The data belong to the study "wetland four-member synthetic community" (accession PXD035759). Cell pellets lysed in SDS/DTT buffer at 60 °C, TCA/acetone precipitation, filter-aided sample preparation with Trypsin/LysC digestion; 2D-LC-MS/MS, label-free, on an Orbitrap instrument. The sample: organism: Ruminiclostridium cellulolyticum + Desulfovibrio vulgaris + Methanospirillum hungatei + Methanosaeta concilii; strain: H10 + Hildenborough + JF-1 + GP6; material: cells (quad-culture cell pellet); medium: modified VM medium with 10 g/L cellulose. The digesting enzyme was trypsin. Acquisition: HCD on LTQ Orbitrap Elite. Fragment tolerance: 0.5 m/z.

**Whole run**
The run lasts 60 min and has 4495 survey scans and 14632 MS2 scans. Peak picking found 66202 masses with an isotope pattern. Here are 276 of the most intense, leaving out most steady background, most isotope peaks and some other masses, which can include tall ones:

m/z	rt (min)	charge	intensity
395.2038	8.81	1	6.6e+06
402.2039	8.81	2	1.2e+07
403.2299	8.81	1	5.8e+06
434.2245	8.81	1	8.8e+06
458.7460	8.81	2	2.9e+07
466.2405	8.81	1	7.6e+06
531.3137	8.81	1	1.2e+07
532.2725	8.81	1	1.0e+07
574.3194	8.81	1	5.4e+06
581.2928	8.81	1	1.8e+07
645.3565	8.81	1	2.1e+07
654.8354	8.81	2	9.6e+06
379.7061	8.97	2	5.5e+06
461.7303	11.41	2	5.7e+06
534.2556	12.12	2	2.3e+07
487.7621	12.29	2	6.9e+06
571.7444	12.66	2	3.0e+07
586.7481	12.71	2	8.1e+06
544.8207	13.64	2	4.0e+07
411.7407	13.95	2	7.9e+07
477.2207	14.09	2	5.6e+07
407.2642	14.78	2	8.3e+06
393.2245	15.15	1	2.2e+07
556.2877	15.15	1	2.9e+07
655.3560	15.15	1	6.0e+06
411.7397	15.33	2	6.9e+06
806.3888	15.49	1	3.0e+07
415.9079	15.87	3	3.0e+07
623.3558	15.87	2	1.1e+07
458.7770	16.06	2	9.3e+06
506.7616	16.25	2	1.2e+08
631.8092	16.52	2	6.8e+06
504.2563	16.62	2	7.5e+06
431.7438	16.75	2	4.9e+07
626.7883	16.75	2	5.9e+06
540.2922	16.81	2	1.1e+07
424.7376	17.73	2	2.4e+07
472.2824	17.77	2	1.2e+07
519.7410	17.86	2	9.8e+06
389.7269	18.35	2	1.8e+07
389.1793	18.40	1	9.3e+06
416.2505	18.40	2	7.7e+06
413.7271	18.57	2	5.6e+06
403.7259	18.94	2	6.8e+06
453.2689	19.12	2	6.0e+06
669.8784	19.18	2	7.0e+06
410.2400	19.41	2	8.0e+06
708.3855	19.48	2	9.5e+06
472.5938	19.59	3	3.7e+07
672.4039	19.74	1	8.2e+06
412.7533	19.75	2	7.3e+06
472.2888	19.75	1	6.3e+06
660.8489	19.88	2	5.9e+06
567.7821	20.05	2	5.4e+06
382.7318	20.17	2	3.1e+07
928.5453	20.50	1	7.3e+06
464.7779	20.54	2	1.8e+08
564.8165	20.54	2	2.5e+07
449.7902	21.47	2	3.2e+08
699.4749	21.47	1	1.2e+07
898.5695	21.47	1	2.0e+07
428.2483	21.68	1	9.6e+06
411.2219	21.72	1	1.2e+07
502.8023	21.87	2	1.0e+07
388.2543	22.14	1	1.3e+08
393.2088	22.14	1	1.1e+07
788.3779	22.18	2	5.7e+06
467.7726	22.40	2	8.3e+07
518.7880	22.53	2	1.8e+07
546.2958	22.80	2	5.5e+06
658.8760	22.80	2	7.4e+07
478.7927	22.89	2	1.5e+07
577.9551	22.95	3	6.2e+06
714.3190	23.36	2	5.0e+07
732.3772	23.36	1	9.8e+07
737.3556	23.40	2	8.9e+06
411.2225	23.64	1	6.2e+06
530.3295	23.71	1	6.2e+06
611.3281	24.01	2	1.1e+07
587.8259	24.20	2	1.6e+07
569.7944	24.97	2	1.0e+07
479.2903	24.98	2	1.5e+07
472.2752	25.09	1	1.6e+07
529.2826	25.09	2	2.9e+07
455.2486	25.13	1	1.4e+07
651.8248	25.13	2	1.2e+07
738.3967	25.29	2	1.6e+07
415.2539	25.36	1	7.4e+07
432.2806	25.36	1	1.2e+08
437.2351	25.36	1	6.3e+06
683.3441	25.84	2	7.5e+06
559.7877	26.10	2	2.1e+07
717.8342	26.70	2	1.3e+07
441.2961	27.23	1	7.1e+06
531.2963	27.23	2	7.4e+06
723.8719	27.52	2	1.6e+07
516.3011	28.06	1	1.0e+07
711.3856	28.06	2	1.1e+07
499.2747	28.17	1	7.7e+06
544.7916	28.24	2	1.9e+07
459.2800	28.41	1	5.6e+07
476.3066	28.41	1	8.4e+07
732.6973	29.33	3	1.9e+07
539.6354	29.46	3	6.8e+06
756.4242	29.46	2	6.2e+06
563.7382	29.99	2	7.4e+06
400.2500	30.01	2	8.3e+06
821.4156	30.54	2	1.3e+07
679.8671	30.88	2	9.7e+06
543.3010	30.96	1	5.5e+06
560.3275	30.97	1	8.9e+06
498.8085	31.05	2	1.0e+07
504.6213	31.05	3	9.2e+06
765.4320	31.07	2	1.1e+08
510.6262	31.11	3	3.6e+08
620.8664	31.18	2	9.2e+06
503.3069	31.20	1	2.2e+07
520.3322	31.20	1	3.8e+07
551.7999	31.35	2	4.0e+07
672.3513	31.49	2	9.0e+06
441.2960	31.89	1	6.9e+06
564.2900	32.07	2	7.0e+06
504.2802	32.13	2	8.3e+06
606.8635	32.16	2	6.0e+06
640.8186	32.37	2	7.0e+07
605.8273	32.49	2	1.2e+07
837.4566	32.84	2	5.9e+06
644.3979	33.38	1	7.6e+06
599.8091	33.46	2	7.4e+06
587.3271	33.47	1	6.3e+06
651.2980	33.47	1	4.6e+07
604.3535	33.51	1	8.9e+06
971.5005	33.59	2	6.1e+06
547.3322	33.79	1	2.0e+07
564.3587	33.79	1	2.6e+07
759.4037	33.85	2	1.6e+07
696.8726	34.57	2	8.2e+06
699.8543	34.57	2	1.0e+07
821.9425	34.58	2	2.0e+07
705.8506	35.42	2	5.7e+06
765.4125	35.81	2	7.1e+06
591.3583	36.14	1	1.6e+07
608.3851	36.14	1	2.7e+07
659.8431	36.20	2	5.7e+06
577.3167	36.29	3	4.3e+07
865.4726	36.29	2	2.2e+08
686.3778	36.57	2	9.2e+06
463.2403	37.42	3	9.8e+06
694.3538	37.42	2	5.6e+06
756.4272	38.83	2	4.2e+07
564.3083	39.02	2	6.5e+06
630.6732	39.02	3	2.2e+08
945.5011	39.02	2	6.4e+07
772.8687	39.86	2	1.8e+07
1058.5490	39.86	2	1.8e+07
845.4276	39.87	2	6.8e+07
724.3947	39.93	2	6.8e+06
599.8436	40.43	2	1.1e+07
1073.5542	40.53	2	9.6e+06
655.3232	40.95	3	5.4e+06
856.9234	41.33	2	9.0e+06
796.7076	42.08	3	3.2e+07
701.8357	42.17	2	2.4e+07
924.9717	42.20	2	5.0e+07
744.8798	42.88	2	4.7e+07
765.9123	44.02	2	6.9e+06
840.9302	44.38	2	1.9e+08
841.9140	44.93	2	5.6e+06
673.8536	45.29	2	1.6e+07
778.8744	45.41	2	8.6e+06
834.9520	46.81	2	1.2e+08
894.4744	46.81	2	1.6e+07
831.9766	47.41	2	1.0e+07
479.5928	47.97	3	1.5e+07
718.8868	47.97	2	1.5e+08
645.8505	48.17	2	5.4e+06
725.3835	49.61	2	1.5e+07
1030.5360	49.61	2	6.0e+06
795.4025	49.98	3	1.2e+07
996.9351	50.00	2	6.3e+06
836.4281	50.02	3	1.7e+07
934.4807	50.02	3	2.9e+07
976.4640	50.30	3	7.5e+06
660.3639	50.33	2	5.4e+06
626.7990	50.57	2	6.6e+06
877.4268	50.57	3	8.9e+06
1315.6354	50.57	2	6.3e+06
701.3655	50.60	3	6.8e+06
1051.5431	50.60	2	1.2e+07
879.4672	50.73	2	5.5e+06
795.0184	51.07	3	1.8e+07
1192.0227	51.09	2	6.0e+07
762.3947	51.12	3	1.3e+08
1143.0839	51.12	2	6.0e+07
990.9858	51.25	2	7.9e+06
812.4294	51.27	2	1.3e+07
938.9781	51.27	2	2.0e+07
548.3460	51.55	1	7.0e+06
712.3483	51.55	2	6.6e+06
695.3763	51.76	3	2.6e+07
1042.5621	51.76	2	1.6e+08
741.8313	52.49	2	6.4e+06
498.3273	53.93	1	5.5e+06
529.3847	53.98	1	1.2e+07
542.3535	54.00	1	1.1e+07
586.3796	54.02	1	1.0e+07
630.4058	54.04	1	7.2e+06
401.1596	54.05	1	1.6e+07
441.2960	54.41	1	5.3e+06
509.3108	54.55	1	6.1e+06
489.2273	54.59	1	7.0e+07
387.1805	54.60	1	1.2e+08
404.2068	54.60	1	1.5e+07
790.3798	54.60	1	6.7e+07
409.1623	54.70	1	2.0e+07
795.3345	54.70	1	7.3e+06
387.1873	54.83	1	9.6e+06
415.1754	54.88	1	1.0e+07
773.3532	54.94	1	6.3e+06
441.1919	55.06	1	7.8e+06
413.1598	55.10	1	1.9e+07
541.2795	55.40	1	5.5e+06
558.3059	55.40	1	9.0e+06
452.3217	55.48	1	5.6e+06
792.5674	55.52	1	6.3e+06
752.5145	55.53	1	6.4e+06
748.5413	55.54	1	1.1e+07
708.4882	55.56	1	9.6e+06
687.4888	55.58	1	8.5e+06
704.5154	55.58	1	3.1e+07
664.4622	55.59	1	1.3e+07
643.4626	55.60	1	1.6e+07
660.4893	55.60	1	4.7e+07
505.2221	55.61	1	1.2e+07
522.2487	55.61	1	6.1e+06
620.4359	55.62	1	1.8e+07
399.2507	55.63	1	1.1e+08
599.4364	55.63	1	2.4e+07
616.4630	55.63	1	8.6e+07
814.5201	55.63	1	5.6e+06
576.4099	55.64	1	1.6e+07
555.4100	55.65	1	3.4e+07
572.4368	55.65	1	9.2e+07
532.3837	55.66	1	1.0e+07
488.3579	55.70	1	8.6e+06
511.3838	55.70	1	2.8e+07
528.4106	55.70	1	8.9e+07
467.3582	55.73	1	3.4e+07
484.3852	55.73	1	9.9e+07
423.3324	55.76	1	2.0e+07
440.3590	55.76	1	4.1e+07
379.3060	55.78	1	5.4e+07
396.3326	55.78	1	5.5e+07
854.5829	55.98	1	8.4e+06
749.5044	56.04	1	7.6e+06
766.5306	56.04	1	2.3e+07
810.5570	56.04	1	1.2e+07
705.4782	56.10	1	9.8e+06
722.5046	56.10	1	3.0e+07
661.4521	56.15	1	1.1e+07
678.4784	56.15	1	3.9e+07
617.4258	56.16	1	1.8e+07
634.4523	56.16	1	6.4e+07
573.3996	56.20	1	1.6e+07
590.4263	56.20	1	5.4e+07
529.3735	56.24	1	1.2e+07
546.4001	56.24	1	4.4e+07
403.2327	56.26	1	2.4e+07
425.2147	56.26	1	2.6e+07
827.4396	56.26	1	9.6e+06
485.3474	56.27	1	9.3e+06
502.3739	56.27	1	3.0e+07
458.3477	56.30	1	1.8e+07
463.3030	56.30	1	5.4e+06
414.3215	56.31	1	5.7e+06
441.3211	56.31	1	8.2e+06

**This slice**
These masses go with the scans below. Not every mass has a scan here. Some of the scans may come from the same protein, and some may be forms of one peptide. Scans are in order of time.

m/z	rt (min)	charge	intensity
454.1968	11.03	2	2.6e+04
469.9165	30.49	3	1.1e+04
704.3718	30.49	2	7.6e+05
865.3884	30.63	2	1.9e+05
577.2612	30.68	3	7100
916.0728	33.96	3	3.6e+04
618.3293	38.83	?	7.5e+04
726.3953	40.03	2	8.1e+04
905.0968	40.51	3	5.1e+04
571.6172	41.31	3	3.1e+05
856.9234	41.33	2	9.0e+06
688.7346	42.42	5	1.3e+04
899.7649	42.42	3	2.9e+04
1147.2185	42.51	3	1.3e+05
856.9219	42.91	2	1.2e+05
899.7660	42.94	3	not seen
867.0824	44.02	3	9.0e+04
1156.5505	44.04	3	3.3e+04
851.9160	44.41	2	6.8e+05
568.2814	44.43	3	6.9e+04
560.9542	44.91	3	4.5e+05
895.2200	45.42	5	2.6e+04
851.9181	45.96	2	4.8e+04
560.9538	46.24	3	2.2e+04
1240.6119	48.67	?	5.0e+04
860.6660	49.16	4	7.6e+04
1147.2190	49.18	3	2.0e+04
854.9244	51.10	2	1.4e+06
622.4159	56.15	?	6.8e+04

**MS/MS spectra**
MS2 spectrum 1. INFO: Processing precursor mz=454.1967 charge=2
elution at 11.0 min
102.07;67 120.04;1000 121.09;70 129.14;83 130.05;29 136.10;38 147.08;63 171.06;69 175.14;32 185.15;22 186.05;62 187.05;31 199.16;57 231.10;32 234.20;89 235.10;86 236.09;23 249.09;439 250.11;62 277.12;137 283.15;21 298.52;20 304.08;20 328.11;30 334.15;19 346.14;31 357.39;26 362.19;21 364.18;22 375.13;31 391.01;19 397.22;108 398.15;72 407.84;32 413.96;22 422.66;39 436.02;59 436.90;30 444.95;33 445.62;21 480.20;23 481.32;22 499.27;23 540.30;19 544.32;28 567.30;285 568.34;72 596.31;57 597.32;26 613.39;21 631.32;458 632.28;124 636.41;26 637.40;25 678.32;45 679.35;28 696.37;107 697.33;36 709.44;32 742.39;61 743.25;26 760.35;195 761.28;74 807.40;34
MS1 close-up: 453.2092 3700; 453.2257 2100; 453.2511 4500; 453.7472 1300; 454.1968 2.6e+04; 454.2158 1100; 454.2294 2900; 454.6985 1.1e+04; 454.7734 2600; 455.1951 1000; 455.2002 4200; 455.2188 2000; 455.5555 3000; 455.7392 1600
Proposed peptide: FESM[+15.9949]YSK, 0.99
Labelled peaks: 147.08 is y1, 234.20 is y2, 397.22 is y3, 544.32 is y4, 631.32 is y5, 760.35 is y6, 277.12 is b2, 364.18 is b3, 129.14 is y1-H2O, 742.39 is y6-H2O, 346.14 is b3-H2O, 249.09 is a2, 136.10 is imm. Y, 632.28 is y5 isotope

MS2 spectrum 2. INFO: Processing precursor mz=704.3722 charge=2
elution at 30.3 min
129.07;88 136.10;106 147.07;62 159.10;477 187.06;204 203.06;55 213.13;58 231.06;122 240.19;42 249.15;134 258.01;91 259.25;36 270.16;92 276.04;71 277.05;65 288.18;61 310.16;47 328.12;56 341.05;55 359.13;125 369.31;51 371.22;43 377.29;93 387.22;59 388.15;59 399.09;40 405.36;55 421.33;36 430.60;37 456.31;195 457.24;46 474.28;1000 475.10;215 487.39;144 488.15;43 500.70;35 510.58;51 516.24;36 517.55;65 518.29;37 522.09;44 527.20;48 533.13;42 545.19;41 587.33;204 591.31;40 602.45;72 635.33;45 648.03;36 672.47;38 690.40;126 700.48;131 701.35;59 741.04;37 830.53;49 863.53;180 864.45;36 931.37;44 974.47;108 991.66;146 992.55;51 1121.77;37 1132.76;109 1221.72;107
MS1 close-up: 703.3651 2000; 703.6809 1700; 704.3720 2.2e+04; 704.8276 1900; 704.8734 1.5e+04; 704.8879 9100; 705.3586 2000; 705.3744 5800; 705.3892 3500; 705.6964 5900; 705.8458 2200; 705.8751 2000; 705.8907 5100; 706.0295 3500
Proposed peptide: SVTEQYLIPTEK, 0.99
Labelled peaks: 147.07 is y1, 377.29 is y3, 474.28 is y4, 587.33 is y5, 700.48 is y6, 863.53 is y7, 991.66 is y8, 1221.72 is y10, 187.06 is b2, 288.18 is b3, 545.19 is b5, 1132.76 is b10, 129.07 is y1-H2O, 456.31 is y4-H2O, 974.47 is y8-NH3, 487.39 is y8-H2O++, 270.16 is b3-H2O, 527.20 is b5-H2O, 690.40 is b6-H2O, 159.10 is a2, 136.10 is imm. Y, 475.10 is y4 isotope, 701.35 is y6 isotope, 864.45 is y7 isotope, 992.55 is y8 isotope

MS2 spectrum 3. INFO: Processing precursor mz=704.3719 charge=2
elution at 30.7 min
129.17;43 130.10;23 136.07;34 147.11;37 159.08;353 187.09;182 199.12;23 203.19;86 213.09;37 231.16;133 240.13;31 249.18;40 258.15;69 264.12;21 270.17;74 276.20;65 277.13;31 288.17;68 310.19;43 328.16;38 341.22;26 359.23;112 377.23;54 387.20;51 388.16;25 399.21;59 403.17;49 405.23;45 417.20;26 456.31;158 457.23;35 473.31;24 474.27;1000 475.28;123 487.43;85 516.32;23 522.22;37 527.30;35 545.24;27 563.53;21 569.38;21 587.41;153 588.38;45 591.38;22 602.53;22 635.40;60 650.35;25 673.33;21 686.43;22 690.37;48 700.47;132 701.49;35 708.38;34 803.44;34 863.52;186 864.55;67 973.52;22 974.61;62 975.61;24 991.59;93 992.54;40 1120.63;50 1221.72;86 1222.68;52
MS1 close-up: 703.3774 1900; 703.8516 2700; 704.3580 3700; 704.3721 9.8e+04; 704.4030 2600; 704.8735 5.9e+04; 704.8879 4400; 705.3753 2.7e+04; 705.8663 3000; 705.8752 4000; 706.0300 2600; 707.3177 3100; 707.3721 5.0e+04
The same precursor as scan 2 and at about the same time. Shared peaks include scan 2's y1, y3, y4, y5, y6, y7, y8 and y10.
Proposed peptide: SVTEQYLIPTEK, 0.99
Labelled peaks: 147.11 is y1, 276.20 is y2, 377.23 is y3, 474.27 is y4, 587.41 is y5, 700.47 is y6, 863.52 is y7, 991.59 is y8, 1120.63 is y9, 1221.72 is y10, 187.09 is b2, 288.17 is b3, 417.20 is b4, 545.24 is b5, 708.38 is b6, 129.17 is y1-H2O, 258.15 is y2-H2O, 359.23 is y3-H2O, 456.31 is y4-H2O, 569.38 is y5-H2O, 973.52 is y8-H2O, 974.61 is y8-NH3, 487.43 is y8-H2O++, 270.17 is b3-H2O, 399.21 is b4-H2O, 527.30 is b5-H2O, 690.37 is b6-H2O, 803.44 is b7-H2O, 159.08 is a2, 136.07 is imm. Y, 475.28 is y4 isotope, 588.38 is y5 isotope, 701.49 is y6 isotope, 864.55 is y7 isotope, 975.61 is y8-NH3 isotope, 992.54 is y8 isotope, 1222.68 is y10 isotope

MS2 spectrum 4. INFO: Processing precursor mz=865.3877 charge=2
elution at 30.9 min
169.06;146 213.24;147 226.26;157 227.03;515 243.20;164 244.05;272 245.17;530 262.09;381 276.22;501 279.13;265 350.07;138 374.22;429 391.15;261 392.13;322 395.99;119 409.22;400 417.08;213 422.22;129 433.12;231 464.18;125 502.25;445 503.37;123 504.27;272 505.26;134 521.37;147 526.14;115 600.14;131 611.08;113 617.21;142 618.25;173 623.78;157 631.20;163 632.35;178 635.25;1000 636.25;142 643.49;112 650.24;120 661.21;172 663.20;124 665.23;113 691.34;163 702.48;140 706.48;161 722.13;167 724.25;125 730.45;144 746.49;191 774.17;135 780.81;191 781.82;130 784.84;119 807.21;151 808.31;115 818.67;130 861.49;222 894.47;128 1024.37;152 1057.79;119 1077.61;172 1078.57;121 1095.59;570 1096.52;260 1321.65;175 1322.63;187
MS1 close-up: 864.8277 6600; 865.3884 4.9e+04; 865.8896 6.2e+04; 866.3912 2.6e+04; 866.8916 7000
Proposed peptide: YDANKPATYAPEFQD, 0.99
Labelled peaks: 262.09 is y2, 409.22 is y3, 635.25 is y5, 706.48 is y6, 279.13 is b2, 350.07 is b3, 464.18 is b4, 861.49 is b8, 1095.59 is b10, 1321.65 is b12, 391.15 is y3-H2O, 618.25 is y5-NH3, 1077.61 is b10-H2O, 1024.37 is b9 or y9-NH3, 636.25 is y5 isotope, 1096.52 is b10 isotope

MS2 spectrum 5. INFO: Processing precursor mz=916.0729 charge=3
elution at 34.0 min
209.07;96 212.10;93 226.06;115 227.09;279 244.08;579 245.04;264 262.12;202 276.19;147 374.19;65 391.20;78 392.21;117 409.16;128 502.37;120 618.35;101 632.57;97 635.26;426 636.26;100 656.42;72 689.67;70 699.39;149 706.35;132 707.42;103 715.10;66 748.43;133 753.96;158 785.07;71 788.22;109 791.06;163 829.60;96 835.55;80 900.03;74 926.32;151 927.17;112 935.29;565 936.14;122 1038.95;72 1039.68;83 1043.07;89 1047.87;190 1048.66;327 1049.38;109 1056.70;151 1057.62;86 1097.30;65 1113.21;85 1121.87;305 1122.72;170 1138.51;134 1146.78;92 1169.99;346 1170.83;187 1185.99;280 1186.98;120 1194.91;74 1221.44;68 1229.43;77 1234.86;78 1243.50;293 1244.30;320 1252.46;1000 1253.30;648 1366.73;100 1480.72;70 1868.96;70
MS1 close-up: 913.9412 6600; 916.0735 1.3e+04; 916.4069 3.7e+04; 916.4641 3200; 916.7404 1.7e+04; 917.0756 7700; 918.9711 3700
Compared with scan 4, this peptide measures about 1016.44 Da heavier. Shared peaks include that scan's y2, y3, y5 and y6. Shifted by that mass: that scan's b3 to 1366.73 (b12 here), b4 to 1480.72 (b13 here).
Proposed peptide: DQPNTSMSRYDANKPATYAPEFQD, 0.90
Labelled peaks: 262.12 is y2, 409.16 is y3, 635.26 is y5, 706.35 is y6, 1138.51 is y10, 1146.78 is y20++, 1252.46 is y22++, 244.08 is b2, 1366.73 is b12, 1480.72 is b13, 1056.70 is b19++, 1169.99 is b21++, 391.20 is y3-H2O, 392.21 is y3-NH3, 618.35 is y5-NH3, 1868.96 is y16-NH3, 226.06 is b2-H2O, 227.09 is b2-NH3, 1047.87 is b19-H2O++ or b19-NH3++, 636.26 is y5 isotope

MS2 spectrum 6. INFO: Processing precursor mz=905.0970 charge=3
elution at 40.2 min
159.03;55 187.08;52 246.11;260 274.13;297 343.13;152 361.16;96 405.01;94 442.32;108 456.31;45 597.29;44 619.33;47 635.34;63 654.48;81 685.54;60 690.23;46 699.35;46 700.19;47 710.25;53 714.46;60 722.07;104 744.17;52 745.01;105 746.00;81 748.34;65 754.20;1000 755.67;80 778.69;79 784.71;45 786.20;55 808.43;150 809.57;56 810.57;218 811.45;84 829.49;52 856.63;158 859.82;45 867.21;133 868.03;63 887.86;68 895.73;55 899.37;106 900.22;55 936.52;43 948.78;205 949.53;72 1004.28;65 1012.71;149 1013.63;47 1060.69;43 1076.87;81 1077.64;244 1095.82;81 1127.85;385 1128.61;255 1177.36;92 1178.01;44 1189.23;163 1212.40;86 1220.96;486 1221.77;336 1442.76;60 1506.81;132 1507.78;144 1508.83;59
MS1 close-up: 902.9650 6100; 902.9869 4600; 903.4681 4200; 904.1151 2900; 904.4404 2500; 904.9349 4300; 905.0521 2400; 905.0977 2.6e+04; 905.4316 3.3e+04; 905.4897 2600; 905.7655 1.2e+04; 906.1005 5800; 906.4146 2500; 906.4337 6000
Proposed peptide: SWSVTEQYLIPTEKDQPNTSM[+15.9949]SR, 0.99
Labelled peaks: 597.29 is y5, 808.43 is y7, 405.01 is y7++, 936.52 is y8, 1506.81 is y13, 754.20 is y13++, 810.57 is y14++, 867.21 is y15++, 948.78 is y16++, 1012.71 is y17++, 1076.87 is y18++, 1127.85 is y19++, 1177.36 is y20++, 1220.96 is y21++, 274.13 is b2, 361.16 is b3, 690.23 is b6, 745.01 is y13-H2O++, 343.13 is b3-H2O, 442.32 is b4-H2O, 246.11 is a2, 899.37 is precursor-H2O+++, 159.03 is imm. W, 809.57 is y7 isotope, 1507.78 is y13 isotope

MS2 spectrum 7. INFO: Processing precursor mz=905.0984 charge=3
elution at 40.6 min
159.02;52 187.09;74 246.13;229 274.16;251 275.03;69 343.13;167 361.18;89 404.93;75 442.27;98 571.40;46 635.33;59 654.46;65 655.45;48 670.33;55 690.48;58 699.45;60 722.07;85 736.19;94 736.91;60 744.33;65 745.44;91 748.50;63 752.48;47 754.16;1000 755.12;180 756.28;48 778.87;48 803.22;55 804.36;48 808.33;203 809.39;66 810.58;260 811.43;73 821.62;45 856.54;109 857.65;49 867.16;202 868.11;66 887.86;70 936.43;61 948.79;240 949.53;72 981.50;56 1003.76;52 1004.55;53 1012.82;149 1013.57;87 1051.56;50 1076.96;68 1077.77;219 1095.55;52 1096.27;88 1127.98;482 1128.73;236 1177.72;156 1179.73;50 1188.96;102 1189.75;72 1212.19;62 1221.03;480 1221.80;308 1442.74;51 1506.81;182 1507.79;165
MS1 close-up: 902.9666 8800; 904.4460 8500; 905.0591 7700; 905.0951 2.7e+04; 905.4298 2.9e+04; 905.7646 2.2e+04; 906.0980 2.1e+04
Same precursor as scan 6 and at about the same time. Recurring here: scan 6's y13++, y14++, y15++, y16++, y17++, y18++, y19++ and y21++.
Proposed peptide: SWSVTEQYLIPTEKDQPNTSM[+15.9949]SR, 0.99
Labelled peaks: 808.33 is y7, 404.93 is y7++, 936.43 is y8, 1051.56 is y9, 1506.81 is y13, 754.16 is y13++, 810.58 is y14++, 867.16 is y15++, 948.79 is y16++, 1012.82 is y17++, 1076.96 is y18++, 1127.98 is y19++, 1221.03 is y21++, 274.16 is b2, 361.18 is b3, 690.48 is b6, 981.50 is b8, 343.13 is b3-H2O, 442.27 is b4-H2O, 246.13 is a2, 159.02 is imm. W, 809.39 is y7 isotope, 1507.79 is y13 isotope

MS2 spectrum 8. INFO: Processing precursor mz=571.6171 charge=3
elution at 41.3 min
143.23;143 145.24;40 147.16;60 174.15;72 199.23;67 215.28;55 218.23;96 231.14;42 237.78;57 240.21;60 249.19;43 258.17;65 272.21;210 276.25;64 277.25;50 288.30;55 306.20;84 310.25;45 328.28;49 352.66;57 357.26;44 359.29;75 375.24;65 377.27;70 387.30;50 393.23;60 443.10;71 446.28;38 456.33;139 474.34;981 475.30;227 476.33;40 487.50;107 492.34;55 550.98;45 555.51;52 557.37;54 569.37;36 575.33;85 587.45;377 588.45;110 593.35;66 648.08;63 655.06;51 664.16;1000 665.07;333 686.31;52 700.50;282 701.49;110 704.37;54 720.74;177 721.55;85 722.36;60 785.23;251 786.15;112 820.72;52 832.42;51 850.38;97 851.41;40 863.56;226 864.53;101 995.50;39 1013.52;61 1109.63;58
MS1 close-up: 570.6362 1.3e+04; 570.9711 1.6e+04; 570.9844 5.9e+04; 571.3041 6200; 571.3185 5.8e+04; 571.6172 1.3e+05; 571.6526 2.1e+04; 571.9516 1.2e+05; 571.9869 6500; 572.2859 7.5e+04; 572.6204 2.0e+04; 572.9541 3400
Relative to scan 2, the neutral mass is about 305.10 Da heavier. Recurring here: that scan's y1, y3, y4, y5, y6 and y7. Moved by the same mass: that scan's b2 to 492.34 (b4 here), b3 to 593.35 (b5 here), b5 to 850.38 (b7 here).
Proposed peptide: SW[+31.9898]SVTEQYLIPTEK, 0.90
Labelled peaks: 147.16 is y1, 276.25 is y2, 377.27 is y3, 474.34 is y4, 587.45 is y5, 700.50 is y6, 863.56 is y7, 306.20 is b2, 393.23 is b3, 492.34 is b4, 593.35 is b5, 850.38 is b7, 1013.52 is b8, 258.17 is y2-H2O, 359.29 is y3-H2O, 456.33 is y4-H2O, 569.37 is y5-H2O, 487.50 is y8-H2O++, 375.24 is b3-H2O, 575.33 is b5-H2O, 832.42 is b7-H2O, 995.50 is b8-H2O, 475.30 is y4 isotope, 588.45 is y5 isotope, 701.49 is y6 isotope, 851.41 is b7 isotope, 864.53 is y7 isotope

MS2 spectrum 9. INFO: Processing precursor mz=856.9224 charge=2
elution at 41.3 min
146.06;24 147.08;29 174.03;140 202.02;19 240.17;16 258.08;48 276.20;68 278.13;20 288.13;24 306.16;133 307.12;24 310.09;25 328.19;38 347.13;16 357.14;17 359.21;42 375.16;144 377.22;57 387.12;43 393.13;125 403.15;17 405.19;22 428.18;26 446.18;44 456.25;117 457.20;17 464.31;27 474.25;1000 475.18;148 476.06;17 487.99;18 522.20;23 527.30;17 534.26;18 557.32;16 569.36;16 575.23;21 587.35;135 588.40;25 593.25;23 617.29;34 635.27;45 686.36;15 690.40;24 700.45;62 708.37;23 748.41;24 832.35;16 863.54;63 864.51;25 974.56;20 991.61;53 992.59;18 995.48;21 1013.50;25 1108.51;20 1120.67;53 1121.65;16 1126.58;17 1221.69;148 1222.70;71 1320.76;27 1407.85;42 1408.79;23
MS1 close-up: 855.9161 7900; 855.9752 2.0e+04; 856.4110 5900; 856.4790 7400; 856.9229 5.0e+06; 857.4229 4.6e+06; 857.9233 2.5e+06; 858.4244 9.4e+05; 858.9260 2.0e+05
Same neutral mass as scan 8, at another charge and at about the same time. The peaks in common include that scan's b8, y1, y2, y3, y4, y5, y6 and y7.
Proposed peptide: SW[+31.9898]SVTEQYLIPTEK, 0.90
Labelled peaks: 147.08 is y1, 276.20 is y2, 377.22 is y3, 474.25 is y4, 587.35 is y5, 700.45 is y6, 863.54 is y7, 991.61 is y8, 1120.67 is y9, 1221.69 is y10, 1320.76 is y11, 1407.85 is y12, 306.16 is b2, 393.13 is b3, 593.25 is b5, 1013.50 is b8, 1126.58 is b9, 359.21 is y3-H2O, 456.25 is y4-H2O, 974.56 is y8-NH3, 288.13 is b2-H2O, 375.16 is b3-H2O, 575.23 is b5-H2O, 832.35 is b7-H2O, 995.48 is b8-H2O, 1108.51 is b9-H2O, 278.13 is a2, 464.31 is a4, 475.18 is y4 isotope, 588.40 is y5 isotope, 864.51 is y7 isotope, 992.59 is y8 isotope, 1121.65 is y9 isotope, 1408.79 is y12 isotope

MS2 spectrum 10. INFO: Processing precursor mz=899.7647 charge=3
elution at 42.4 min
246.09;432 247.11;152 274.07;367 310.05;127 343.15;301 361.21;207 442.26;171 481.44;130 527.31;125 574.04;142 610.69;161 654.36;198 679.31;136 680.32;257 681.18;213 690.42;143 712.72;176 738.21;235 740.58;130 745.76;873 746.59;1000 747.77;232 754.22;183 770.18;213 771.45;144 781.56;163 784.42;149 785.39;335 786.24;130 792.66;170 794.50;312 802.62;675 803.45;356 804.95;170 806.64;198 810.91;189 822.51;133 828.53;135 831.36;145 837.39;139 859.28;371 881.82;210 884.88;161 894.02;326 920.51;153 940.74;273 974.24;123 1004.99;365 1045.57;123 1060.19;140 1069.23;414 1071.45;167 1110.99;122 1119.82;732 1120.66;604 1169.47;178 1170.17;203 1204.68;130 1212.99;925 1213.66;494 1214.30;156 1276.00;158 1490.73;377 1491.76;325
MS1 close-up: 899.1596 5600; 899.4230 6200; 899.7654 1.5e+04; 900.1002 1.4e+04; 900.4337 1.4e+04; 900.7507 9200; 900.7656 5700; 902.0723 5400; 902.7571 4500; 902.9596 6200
Against scan 6, this peptide measures about 16.00 Da lighter. Recurring here: scan 6's b2, b3 and b6. Moved by the same mass, divided by the ion's charge: scan 6's y8 to 920.51, y13 to 1490.73, y13++ to 745.76, y14++ to 802.62, y15++ to 859.28.
Proposed peptide: SWSVTEQYLIPTEKDQPNTSMSR, 0.99
Labelled peaks: 920.51 is y8, 1490.73 is y13, 745.76 is y13++, 802.62 is y14++, 859.28 is y15++, 940.74 is y16++, 1004.99 is y17++, 1069.23 is y18++, 1119.82 is y19++, 1169.47 is y20++, 1212.99 is y21++, 274.07 is b2, 361.21 is b3, 690.42 is b6, 1060.19 is y18-H2O++, 343.15 is b3-H2O, 442.26 is b4-H2O, 246.09 is a2, 894.02 is precursor-H2O+++, 1491.76 is y13 isotope

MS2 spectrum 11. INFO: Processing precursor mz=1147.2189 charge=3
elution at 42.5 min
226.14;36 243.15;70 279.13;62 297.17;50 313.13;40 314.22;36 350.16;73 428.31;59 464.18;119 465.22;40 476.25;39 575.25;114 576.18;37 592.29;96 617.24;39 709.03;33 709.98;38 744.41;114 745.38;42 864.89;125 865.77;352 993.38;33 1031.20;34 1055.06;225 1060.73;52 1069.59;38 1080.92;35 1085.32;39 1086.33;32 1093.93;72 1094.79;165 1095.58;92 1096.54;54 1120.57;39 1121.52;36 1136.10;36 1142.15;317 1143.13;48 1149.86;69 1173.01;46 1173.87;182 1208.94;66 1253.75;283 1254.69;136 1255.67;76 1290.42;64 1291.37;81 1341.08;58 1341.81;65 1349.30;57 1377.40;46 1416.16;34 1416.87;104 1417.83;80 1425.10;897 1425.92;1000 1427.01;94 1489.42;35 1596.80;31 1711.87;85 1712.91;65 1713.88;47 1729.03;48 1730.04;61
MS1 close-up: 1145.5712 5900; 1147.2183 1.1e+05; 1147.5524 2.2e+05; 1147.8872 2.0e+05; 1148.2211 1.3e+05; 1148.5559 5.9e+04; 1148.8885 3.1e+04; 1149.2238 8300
Against scan 4, this peptide measures about 1709.87 Da heavier. The peaks in common include that scan's b2, b3 and b4.
Proposed peptide: YDANKPATYAPEFQDPSKYPSPLDTSQPVGR, 0.99
Labelled peaks: 428.31 is y4, 744.41 is y7, 1069.59 is y10, 1253.75 is y12, 1416.87 is y13, 709.03 is y13++, 1729.03 is y16, 864.89 is y16++, 1290.42 is y23++, 1425.10 is y26++, 279.13 is b2, 350.16 is b3, 464.18 is b4, 592.29 is b5, 1596.80 is b14, 1291.37 is b23++, 575.25 is b5-NH3, 1711.87 is b15 or y16-NH3, 465.22 is b4 isotope, 576.18 is b5-NH3 isotope, 745.38 is y7 isotope, 1254.69 is y12 isotope, 1417.83 is y13 isotope, 1730.04 is y16 isotope

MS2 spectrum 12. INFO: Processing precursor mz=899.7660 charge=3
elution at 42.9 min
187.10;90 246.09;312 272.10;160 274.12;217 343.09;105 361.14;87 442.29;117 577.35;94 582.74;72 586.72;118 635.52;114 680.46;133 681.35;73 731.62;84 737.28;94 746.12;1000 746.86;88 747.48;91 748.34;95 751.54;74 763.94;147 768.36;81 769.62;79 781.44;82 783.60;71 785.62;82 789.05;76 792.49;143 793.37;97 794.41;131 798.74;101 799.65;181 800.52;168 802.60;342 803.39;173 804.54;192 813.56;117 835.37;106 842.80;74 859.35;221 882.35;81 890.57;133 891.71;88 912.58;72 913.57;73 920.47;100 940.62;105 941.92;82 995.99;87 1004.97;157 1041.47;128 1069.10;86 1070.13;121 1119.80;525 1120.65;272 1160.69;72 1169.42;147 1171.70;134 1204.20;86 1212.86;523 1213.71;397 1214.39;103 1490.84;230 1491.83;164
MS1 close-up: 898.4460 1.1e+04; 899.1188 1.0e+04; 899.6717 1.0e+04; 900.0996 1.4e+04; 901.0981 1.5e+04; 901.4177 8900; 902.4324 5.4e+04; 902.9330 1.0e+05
Same precursor as scan 10. Recurring here: that scan's y14++, y15++, y16++, y17++, y18++, y19++, y20++ and y21++.
Proposed peptide: SWSVTEQYLIPTEKDQPNTSMSR, 0.99
Labelled peaks: 792.49 is y7, 920.47 is y8, 582.74 is y10++, 1490.84 is y13, 746.12 is y13++, 802.60 is y14++, 859.35 is y15++, 940.62 is y16++, 1004.97 is y17++, 1069.10 is y18++, 1119.80 is y19++, 746.86 is y19+++, 1169.42 is y20++, 1212.86 is y21++, 274.12 is b2, 361.14 is b3, 768.36 is b13++, 442.29 is b4-H2O, 246.09 is a2, 1491.83 is y13 isotope

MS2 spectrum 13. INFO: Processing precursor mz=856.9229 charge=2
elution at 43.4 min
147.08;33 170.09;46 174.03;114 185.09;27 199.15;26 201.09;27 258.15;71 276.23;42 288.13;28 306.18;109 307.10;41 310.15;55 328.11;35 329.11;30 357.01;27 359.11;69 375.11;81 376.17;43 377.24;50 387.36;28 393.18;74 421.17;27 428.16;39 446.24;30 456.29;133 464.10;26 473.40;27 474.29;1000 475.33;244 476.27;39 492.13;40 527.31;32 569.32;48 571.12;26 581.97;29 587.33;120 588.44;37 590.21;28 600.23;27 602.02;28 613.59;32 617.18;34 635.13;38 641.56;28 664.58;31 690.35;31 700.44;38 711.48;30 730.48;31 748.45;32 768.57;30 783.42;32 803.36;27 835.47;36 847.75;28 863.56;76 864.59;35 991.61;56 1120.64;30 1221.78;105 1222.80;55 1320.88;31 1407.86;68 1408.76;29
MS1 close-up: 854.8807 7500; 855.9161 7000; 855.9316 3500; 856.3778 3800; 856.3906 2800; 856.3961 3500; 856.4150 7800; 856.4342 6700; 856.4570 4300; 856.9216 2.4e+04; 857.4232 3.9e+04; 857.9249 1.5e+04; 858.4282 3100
The same precursor as scan 9, but 2 min later. The peaks in common include that scan's y5, y6, y7, y8, y9, y10, y11 and y12.
Proposed peptide: SW[+31.9898]SVTEQYLIPTEK, 0.90
Labelled peaks: 147.08 is y1, 276.23 is y2, 377.24 is y3, 474.29 is y4, 587.33 is y5, 700.44 is y6, 863.56 is y7, 991.61 is y8, 1120.64 is y9, 1221.78 is y10, 1320.88 is y11, 1407.86 is y12, 306.18 is b2, 393.18 is b3, 492.13 is b4, 258.15 is y2-H2O, 456.29 is y4-H2O, 569.32 is y5-H2O, 288.13 is b2-H2O, 375.11 is b3-H2O, 475.33 is y4 isotope, 588.44 is y5 isotope, 864.59 is y7 isotope, 1222.80 is y10 isotope, 1408.76 is y12 isotope

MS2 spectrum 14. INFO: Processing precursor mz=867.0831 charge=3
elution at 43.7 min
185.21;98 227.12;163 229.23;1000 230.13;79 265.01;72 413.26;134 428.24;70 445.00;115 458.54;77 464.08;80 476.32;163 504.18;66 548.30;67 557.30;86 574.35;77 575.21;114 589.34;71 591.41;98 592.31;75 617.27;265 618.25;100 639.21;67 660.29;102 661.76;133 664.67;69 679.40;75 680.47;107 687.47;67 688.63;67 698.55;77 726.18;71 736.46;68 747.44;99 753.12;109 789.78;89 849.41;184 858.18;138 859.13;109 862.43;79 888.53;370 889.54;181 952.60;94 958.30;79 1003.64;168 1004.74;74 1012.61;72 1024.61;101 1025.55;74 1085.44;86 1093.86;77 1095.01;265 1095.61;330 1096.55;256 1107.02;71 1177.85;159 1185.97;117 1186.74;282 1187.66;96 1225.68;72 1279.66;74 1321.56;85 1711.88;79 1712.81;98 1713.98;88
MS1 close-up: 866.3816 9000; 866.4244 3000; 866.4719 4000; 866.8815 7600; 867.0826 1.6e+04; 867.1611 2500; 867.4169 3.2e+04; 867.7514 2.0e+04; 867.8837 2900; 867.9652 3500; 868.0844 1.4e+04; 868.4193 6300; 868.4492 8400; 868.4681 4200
Against scan 11, this peptide measures about 840.41 Da lighter. Moved by the same mass, divided by the ion's charge: scan 11's y10 to 229.23 (y2 here), y12 to 413.26 (y4 here), y16 to 888.53 (y8 here), y16++ to 445.00 (y8++ here).
Proposed peptide: YDANKPATYAPEFQDPSKYPSPL, 0.90
Labelled peaks: 229.23 is y2, 413.26 is y4, 888.53 is y8, 445.00 is y8++, 1003.64 is y9, 753.12 is y13++, 1024.61 is b9, 1095.61 is b10, 548.30 is b10++, 1321.56 is b12, 661.76 is b12++, 1711.88 is b15, 1012.61 is b18++, 1185.97 is b21++, 687.47 is y6-NH3, 574.35 is b5-H2O, 1225.68 is b22-H2O++, 889.54 is y8 isotope, 1025.55 is b9 isotope, 1096.55 is b10 isotope, 1712.81 is b15 isotope

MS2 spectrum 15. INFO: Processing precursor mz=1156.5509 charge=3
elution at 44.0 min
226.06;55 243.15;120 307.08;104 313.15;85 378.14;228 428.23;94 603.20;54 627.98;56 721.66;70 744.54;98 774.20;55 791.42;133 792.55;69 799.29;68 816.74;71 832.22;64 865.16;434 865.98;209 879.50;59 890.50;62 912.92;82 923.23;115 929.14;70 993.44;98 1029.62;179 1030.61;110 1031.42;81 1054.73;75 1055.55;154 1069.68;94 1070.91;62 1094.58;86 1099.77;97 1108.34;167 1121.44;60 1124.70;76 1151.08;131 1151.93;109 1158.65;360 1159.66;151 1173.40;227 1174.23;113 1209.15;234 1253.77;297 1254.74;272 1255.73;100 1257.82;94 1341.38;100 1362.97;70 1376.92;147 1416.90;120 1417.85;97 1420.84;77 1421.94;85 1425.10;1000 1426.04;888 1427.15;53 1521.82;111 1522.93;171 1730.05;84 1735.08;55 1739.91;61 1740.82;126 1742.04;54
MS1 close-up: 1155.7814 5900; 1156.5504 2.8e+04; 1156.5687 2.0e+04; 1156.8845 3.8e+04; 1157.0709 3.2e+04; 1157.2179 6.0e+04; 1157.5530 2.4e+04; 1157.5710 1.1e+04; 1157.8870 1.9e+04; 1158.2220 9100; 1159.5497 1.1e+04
Proposed peptide: [+27.9949]-YDANKPATYAPEFQDPSKYPSPLDTSQPVGR, 0.35
Labelled peaks: 428.23 is y4, 744.54 is y7, 1069.68 is y10, 1253.77 is y12, 1416.90 is y13, 816.74 is y15++, 865.16 is y16++, 1124.70 is y20++, 1173.40 is y21++, 1425.10 is y26++, 1054.73 is y29+++, 307.08 is b2, 378.14 is b3, 1739.91 is b15, 1108.34 is b19++, 1362.97 is b24++, 603.20 is b5-NH3, 1254.74 is y12 isotope, 1417.85 is y13 isotope

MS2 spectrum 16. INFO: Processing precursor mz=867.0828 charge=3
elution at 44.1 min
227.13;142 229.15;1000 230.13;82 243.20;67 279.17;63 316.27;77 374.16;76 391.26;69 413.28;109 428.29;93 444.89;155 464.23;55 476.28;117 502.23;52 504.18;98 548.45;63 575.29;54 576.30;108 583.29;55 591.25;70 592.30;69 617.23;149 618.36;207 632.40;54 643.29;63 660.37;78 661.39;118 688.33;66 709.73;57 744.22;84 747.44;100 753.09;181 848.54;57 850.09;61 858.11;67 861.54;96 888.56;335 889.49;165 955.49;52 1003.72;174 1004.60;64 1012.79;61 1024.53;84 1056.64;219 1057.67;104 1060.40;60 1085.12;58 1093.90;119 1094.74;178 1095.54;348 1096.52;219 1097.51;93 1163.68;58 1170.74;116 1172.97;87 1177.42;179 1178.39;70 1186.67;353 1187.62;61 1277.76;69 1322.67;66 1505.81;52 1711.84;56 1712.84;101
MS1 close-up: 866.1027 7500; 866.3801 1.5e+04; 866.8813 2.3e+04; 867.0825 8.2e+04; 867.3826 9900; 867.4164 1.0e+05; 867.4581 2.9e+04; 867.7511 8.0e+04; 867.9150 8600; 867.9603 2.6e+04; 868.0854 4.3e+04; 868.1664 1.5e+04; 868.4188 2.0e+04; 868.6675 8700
Same precursor as scan 14 and at about the same time. Shared peaks include scan 14's b10++, b15, b18++, y2, y4, y8, y8++ and y13++.
Proposed peptide: YDANKPATYAPEFQDPSKYPSPL, 0.99
Labelled peaks: 229.15 is y2, 316.27 is y3, 413.28 is y4, 576.30 is y5, 888.56 is y8, 444.89 is y8++, 502.23 is y9++, 753.09 is y13++, 279.17 is b2, 464.23 is b4, 1024.53 is b9, 1095.54 is b10, 548.45 is b10++, 1711.84 is b15, 1012.79 is b18++, 1093.90 is b19++, 575.29 is b5-NH3, 1085.12 is b19-H2O++, 661.39 is b12++ or a6, 1003.72 is b18-H2O++ or y9, 1177.42 is b21-H2O++ or b21-NH3++, 889.49 is y8 isotope, 1096.52 is b10 isotope

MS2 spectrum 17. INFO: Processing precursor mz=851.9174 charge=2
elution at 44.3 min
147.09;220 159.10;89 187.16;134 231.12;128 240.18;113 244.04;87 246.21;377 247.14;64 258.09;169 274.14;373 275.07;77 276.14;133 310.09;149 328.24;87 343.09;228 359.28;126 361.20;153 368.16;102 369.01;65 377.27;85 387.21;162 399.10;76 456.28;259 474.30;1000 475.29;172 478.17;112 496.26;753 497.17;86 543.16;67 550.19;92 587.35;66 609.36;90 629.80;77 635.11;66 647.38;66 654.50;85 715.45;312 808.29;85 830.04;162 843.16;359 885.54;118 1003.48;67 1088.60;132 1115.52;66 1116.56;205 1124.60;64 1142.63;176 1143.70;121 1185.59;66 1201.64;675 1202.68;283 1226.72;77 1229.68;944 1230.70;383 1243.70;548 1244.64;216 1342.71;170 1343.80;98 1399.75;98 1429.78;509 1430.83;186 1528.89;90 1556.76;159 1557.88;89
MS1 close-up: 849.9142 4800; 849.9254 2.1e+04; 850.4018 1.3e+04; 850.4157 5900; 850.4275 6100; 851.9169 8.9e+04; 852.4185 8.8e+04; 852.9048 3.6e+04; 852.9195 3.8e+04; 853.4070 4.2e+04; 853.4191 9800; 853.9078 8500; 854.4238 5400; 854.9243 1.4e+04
Compared with scan 8, the neutral mass is about 10.01 Da lighter. Recurring here: scan 8's y1, y2, y3, y4 and y5. Moved by the same mass: scan 8's b8 to 1003.48.
Proposed peptide: SWSVTEQYLIPTEK, carrying a sodium ion in place of a proton (+21.982 Da) at an undetermined site, 0.90
Labelled peaks: 147.09 is y1, 276.14 is y2, 377.27 is y3, 474.30 is y4, 587.35 is y5, 496.26 is y8++, 1142.63 is y9, 1243.70 is y10, 1342.71 is y11, 1429.78 is y12, 715.45 is y12++, 274.14 is b2, 361.20 is b3, 1003.48 is b8, 1116.56 is b9, 1229.68 is b10, 1556.76 is b13, 359.28 is y3-H2O, 456.28 is y4-H2O, 1124.60 is y9-H2O, 1226.72 is y10-NH3, 343.09 is b3-H2O, 543.16 is b5-H2O, 246.21 is a2, 1201.64 is a10, 1399.75 is a12, 843.16 is precursor-H2O++, 159.10 is imm. W, 475.29 is y4 isotope, 1143.70 is y9 isotope, 1230.70 is b10 isotope, 1244.64 is y10 isotope, 1343.80 is y11 isotope, 1430.83 is y12 isotope, 1557.88 is b13 isotope

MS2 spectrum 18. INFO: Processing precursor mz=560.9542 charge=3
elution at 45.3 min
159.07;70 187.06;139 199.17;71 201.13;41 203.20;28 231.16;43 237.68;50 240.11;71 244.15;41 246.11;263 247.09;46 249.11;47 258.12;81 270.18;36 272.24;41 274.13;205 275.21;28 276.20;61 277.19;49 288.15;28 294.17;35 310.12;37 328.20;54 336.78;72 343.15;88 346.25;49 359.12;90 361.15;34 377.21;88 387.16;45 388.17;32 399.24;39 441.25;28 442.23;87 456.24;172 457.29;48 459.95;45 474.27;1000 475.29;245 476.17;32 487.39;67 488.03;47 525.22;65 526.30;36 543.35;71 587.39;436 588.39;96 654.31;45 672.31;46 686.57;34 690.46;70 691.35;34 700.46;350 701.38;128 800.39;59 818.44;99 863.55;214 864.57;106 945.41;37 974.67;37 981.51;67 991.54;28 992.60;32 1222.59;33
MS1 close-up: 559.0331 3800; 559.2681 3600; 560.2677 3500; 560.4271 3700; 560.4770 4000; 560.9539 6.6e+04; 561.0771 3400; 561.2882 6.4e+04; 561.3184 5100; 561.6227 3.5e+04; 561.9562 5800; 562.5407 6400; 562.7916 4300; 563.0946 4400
Compared with scan 17, the neutral mass is about 21.98 Da lighter. Recurring here: that scan's b2, b3, y2, y3, y4 and y5. Shifted by that mass: scan 17's b8 to 981.51.
Proposed peptide: SWSVTEQYLIPTEK, 0.99
Labelled peaks: 276.20 is y2, 377.21 is y3, 474.27 is y4, 237.68 is y4++, 587.39 is y5, 294.17 is y5++, 700.46 is y6, 863.55 is y7, 991.54 is y8, 274.13 is b2, 361.15 is b3, 690.46 is b6, 818.44 is b7, 981.51 is b8, 258.12 is y2-H2O, 456.24 is y4-H2O, 343.15 is b3-H2O, 442.23 is b4-H2O, 543.35 is b5-H2O, 672.31 is b6-H2O, 800.39 is b7-H2O, 246.11 is a2, 159.07 is imm. W, 475.29 is y4 isotope, 588.39 is y5 isotope, 691.35 is b6 isotope, 701.38 is y6 isotope, 864.57 is y7 isotope

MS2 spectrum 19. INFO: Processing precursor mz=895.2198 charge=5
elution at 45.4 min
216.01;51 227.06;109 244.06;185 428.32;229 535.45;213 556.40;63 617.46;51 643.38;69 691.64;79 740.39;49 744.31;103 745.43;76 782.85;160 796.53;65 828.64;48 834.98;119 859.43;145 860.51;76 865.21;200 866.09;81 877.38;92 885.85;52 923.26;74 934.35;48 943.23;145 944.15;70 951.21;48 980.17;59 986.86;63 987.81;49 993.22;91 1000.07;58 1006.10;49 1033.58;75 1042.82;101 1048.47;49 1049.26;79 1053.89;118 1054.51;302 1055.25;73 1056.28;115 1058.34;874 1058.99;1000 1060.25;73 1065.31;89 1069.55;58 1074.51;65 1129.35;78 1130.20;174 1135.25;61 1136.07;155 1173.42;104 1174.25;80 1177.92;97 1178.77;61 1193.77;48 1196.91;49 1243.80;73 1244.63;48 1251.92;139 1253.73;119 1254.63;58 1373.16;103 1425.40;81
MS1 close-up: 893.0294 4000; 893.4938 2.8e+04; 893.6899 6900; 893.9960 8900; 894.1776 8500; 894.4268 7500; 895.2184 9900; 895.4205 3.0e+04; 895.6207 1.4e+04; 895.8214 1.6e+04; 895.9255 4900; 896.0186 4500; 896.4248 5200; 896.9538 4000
Against scan 11, this peptide measures about 1032.43 Da heavier. Recurring here: that scan's y4, y10, y12 and y16++.
Proposed peptide: DQPNTSM[+15.9949]SRYDANKPATYAPEFQDPSKYPSPLDTSQPVGR, 0.90
Labelled peaks: 428.32 is y4, 859.43 is y8, 1069.55 is y10, 535.45 is y10++, 1253.73 is y12, 865.21 is y16++, 1060.25 is y19++, 1173.42 is y21++, 993.22 is y27+++, 1054.51 is y29+++, 244.06 is b2, 877.38 is b8, 1033.58 is b9, 1177.92 is b21++, 227.06 is b2-NH3, 744.31 is y7 or y20-H2O+++, 860.51 is y8 isotope, 1254.63 is y12 isotope

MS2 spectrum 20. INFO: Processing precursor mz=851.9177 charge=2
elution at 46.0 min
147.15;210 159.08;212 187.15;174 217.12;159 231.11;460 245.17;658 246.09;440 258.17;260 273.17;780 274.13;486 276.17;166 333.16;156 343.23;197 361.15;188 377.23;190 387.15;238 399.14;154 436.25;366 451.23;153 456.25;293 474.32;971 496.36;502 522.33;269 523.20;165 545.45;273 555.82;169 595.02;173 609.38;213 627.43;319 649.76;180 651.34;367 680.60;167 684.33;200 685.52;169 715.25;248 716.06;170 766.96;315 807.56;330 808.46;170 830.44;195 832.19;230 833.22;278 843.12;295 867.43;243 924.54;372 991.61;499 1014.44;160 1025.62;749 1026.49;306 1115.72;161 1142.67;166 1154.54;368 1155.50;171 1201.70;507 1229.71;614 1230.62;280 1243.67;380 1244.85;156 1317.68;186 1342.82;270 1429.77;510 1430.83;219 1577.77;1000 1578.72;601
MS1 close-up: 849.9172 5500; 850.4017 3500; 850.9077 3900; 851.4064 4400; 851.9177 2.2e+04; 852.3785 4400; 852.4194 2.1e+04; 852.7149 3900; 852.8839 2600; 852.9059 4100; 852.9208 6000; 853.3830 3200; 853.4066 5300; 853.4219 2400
The same precursor as scan 17, but 2 min later. The peaks in common include scan 17's y2, y3, y4, y8++, y9, y10, y11 and y12.
Proposed peptide: SWSVTEQYLIPTEK + a sodium ion in place of a proton (+21.982 Da) (site open), 0.90
Labelled peaks: 147.15 is y1, 276.17 is y2, 377.23 is y3, 474.32 is y4, 991.61 is y8, 496.36 is y8++, 1142.67 is y9, 1243.67 is y10, 1342.82 is y11, 1429.77 is y12, 361.15 is b3, 1229.71 is b10, 258.17 is y2-H2O, 456.25 is y4-H2O, 343.23 is b3-H2O, 333.16 is a3, 684.33 is a6, 843.12 is precursor-H2O++, 159.08 is imm. W, 1230.62 is b10 isotope, 1244.85 is y10 isotope, 1430.83 is y12 isotope

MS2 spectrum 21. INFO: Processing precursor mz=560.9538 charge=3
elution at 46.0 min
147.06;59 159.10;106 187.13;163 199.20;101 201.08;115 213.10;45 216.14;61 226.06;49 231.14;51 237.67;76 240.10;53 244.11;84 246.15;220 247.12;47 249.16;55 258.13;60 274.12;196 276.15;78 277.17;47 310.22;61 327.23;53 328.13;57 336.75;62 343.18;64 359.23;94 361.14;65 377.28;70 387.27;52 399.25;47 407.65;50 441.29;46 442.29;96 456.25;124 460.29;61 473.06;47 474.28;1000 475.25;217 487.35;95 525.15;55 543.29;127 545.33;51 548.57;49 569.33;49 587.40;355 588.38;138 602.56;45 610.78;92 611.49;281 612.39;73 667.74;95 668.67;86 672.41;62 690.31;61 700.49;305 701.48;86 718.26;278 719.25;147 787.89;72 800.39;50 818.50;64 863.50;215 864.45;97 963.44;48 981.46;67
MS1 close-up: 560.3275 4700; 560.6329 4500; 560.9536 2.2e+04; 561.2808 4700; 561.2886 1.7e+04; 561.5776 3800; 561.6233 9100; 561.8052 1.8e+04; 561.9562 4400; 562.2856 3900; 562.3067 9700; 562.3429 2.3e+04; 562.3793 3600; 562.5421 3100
The same precursor as scan 18. The peaks in common include scan 18's b8, y2, y3, y4, y4++, y5, y6 and y7.
Proposed peptide: SWSVTEQYLIPTEK, 0.99
Labelled peaks: 147.06 is y1, 276.15 is y2, 377.28 is y3, 474.28 is y4, 237.67 is y4++, 587.40 is y5, 700.49 is y6, 863.50 is y7, 611.49 is y10++, 274.12 is b2, 361.14 is b3, 460.29 is b4, 690.31 is b6, 818.50 is b7, 981.46 is b8, 258.13 is y2-H2O, 359.23 is y3-H2O, 456.25 is y4-H2O, 569.33 is y5-H2O, 487.35 is y8-H2O++, 343.18 is b3-H2O, 442.29 is b4-H2O, 543.29 is b5-H2O, 672.41 is b6-H2O, 800.39 is b7-H2O, 963.44 is b8-H2O, 246.15 is a2, 159.10 is imm. W, 475.25 is y4 isotope, 588.38 is y5 isotope, 701.48 is y6 isotope, 864.45 is y7 isotope

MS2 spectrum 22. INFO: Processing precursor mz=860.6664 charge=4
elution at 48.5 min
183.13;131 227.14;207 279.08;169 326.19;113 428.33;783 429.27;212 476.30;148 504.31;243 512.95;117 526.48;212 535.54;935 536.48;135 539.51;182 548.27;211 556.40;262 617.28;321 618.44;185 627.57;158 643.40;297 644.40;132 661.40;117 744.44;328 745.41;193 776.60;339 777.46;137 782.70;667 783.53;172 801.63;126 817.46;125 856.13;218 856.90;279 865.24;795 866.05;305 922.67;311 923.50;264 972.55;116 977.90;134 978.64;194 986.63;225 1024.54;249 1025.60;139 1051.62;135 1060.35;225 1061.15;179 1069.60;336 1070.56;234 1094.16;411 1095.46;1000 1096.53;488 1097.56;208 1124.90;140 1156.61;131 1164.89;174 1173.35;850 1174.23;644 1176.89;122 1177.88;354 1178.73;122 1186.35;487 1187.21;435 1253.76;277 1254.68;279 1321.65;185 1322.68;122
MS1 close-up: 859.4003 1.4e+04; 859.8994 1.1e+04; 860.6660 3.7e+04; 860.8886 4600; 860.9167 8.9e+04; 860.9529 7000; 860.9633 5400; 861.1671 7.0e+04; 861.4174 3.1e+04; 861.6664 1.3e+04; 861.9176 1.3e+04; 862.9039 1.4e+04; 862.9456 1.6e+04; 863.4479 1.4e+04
Same neutral mass as scan 11, in a different charge state, but 6 min later. Recurring here: that scan's b2, y4, y7, y10, y12 and y16++.
Proposed peptide: YDANKPATYAPEFQDPSKYPSPLDTSQPVGR, 0.99
Labelled peaks: 428.33 is y4, 556.40 is y5, 643.40 is y6, 744.44 is y7, 972.55 is y9, 1069.60 is y10, 535.54 is y10++, 1156.61 is y11, 1253.76 is y12, 627.57 is y12++, 865.24 is y16++, 922.67 is y17++, 986.63 is y18++, 1060.35 is y19++, 1124.90 is y20++, 1173.35 is y21++, 782.70 is y21+++, 279.08 is b2, 1024.54 is b9, 512.95 is b9++, 1095.46 is b10, 548.27 is b10++, 1321.65 is b12, 1094.16 is b19++, 1186.35 is b21++, 661.40 is b12++ or a6, 429.27 is y4 isotope, 644.40 is y6 isotope, 745.41 is y7 isotope, 1025.60 is b9 isotope, 1070.56 is y10 isotope, 1096.53 is b10 isotope, 1322.68 is b12 isotope

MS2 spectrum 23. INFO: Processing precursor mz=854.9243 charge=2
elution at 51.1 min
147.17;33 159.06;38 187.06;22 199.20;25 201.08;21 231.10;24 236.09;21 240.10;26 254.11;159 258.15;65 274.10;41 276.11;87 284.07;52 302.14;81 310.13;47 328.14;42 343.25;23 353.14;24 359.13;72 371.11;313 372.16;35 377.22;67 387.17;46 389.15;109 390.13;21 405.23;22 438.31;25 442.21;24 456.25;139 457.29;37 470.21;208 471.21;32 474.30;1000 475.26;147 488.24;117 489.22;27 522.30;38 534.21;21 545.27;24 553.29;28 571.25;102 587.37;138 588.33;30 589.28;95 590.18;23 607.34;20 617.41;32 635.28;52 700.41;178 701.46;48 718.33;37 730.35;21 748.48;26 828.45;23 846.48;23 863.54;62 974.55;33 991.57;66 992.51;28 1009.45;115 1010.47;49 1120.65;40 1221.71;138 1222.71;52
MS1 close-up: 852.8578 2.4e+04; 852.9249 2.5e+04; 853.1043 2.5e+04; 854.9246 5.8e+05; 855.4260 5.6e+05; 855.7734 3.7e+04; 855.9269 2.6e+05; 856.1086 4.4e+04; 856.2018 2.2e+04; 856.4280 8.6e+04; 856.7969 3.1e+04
Compared with scan 18, this peptide measures about 27.99 Da heavier. Recurring here: scan 18's y2, y3, y4, y5, y6, y7 and y8. Shifted by that mass: scan 18's b2 to 302.14, b3 to 389.15, b6 to 718.33, b8 to 1009.45.
Proposed peptide: [+27.9949]-SWSVTEQYLIPTEK, 0.90
Labelled peaks: 147.17 is y1, 276.11 is y2, 377.22 is y3, 474.30 is y4, 587.37 is y5, 700.41 is y6, 863.54 is y7, 991.57 is y8, 1120.65 is y9, 1221.71 is y10, 302.14 is b2, 389.15 is b3, 488.24 is b4, 589.28 is b5, 718.33 is b6, 1009.45 is b8, 258.15 is y2-H2O, 359.13 is y3-H2O, 456.25 is y4-H2O, 974.55 is y8-NH3, 284.07 is b2-H2O, 371.11 is b3-H2O, 470.21 is b4-H2O, 571.25 is b5-H2O, 828.45 is b7-H2O, 274.10 is a2, 159.06 is imm. W, 390.13 is b3 isotope, 475.26 is y4 isotope, 489.22 is b4 isotope, 588.33 is y5 isotope, 590.18 is b5 isotope, 701.46 is y6 isotope, 1010.47 is b8 isotope, 1222.71 is y10 isotope

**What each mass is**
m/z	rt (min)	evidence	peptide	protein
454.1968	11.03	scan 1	FESM[+15.9949]YSK	celCCF
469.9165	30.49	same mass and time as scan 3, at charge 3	SVTEQYLIPTEK	celCCF
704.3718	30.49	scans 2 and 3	SVTEQYLIPTEK	celCCF
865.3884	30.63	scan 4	YDANKPATYAPEFQD	celCCF
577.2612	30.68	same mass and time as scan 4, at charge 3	YDANKPATYAPEFQD	celCCF
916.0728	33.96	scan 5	DQPNTSMSRYDANKPATYAPEFQD	celCCF
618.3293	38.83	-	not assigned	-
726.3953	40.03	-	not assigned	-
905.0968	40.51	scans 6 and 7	SWSVTEQYLIPTEKDQPNTSM[+15.9949]SR	celCCF
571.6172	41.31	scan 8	SW[+31.9898]SVTEQYLIPTEK	celCCF
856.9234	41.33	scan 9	SW[+31.9898]SVTEQYLIPTEK	celCCF
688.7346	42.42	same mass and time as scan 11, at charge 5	YDANKPATYAPEFQDPSKYPSPLDTSQPVGR	celCCF
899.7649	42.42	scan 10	SWSVTEQYLIPTEKDQPNTSMSR	celCCF
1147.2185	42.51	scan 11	YDANKPATYAPEFQDPSKYPSPLDTSQPVGR	celCCF
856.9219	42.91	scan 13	SW[+31.9898]SVTEQYLIPTEK	celCCF
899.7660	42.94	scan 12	SWSVTEQYLIPTEKDQPNTSMSR	celCCF
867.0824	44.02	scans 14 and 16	YDANKPATYAPEFQDPSKYPSPL	celCCF
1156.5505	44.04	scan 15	[+27.9949]-YDANKPATYAPEFQDPSKYPSPLDTSQPVGR (only a guess)	celCCF, if the peptide is right
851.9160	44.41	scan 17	SWSVTEQYLIPTEK with a sodium ion in place of a proton (+21.982 Da); the site is not settled	celCCF
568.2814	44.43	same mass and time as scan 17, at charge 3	SWSVTEQYLIPTEK with a sodium ion in place of a proton (+21.982 Da); the site is not settled	celCCF
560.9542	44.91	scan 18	SWSVTEQYLIPTEK	celCCF
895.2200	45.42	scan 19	DQPNTSM[+15.9949]SRYDANKPATYAPEFQDPSKYPSPLDTSQPVGR	celCCF
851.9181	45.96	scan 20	SWSVTEQYLIPTEK and a sodium ion in place of a proton (+21.982 Da), position not fixed by the fragments	celCCF
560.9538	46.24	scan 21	SWSVTEQYLIPTEK	celCCF
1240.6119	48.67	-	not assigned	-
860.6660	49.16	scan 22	YDANKPATYAPEFQDPSKYPSPLDTSQPVGR	celCCF
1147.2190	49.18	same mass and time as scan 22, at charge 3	YDANKPATYAPEFQDPSKYPSPLDTSQPVGR	celCCF
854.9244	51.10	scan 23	[+27.9949]-SWSVTEQYLIPTEK	celCCF
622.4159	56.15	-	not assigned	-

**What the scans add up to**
- Scans 1, 2, 3, 4, 5, 6, 7, 8, 9, 10, 11, 12, 13, 14, 16, 17, 18, 19, 20, 21, 22 and 23: 9 peptides of Endoglucanase F (celCCF, P37698). These scans cover residues 42-48 and 109-162 of its 722 residues. Scan 15 may belong here too.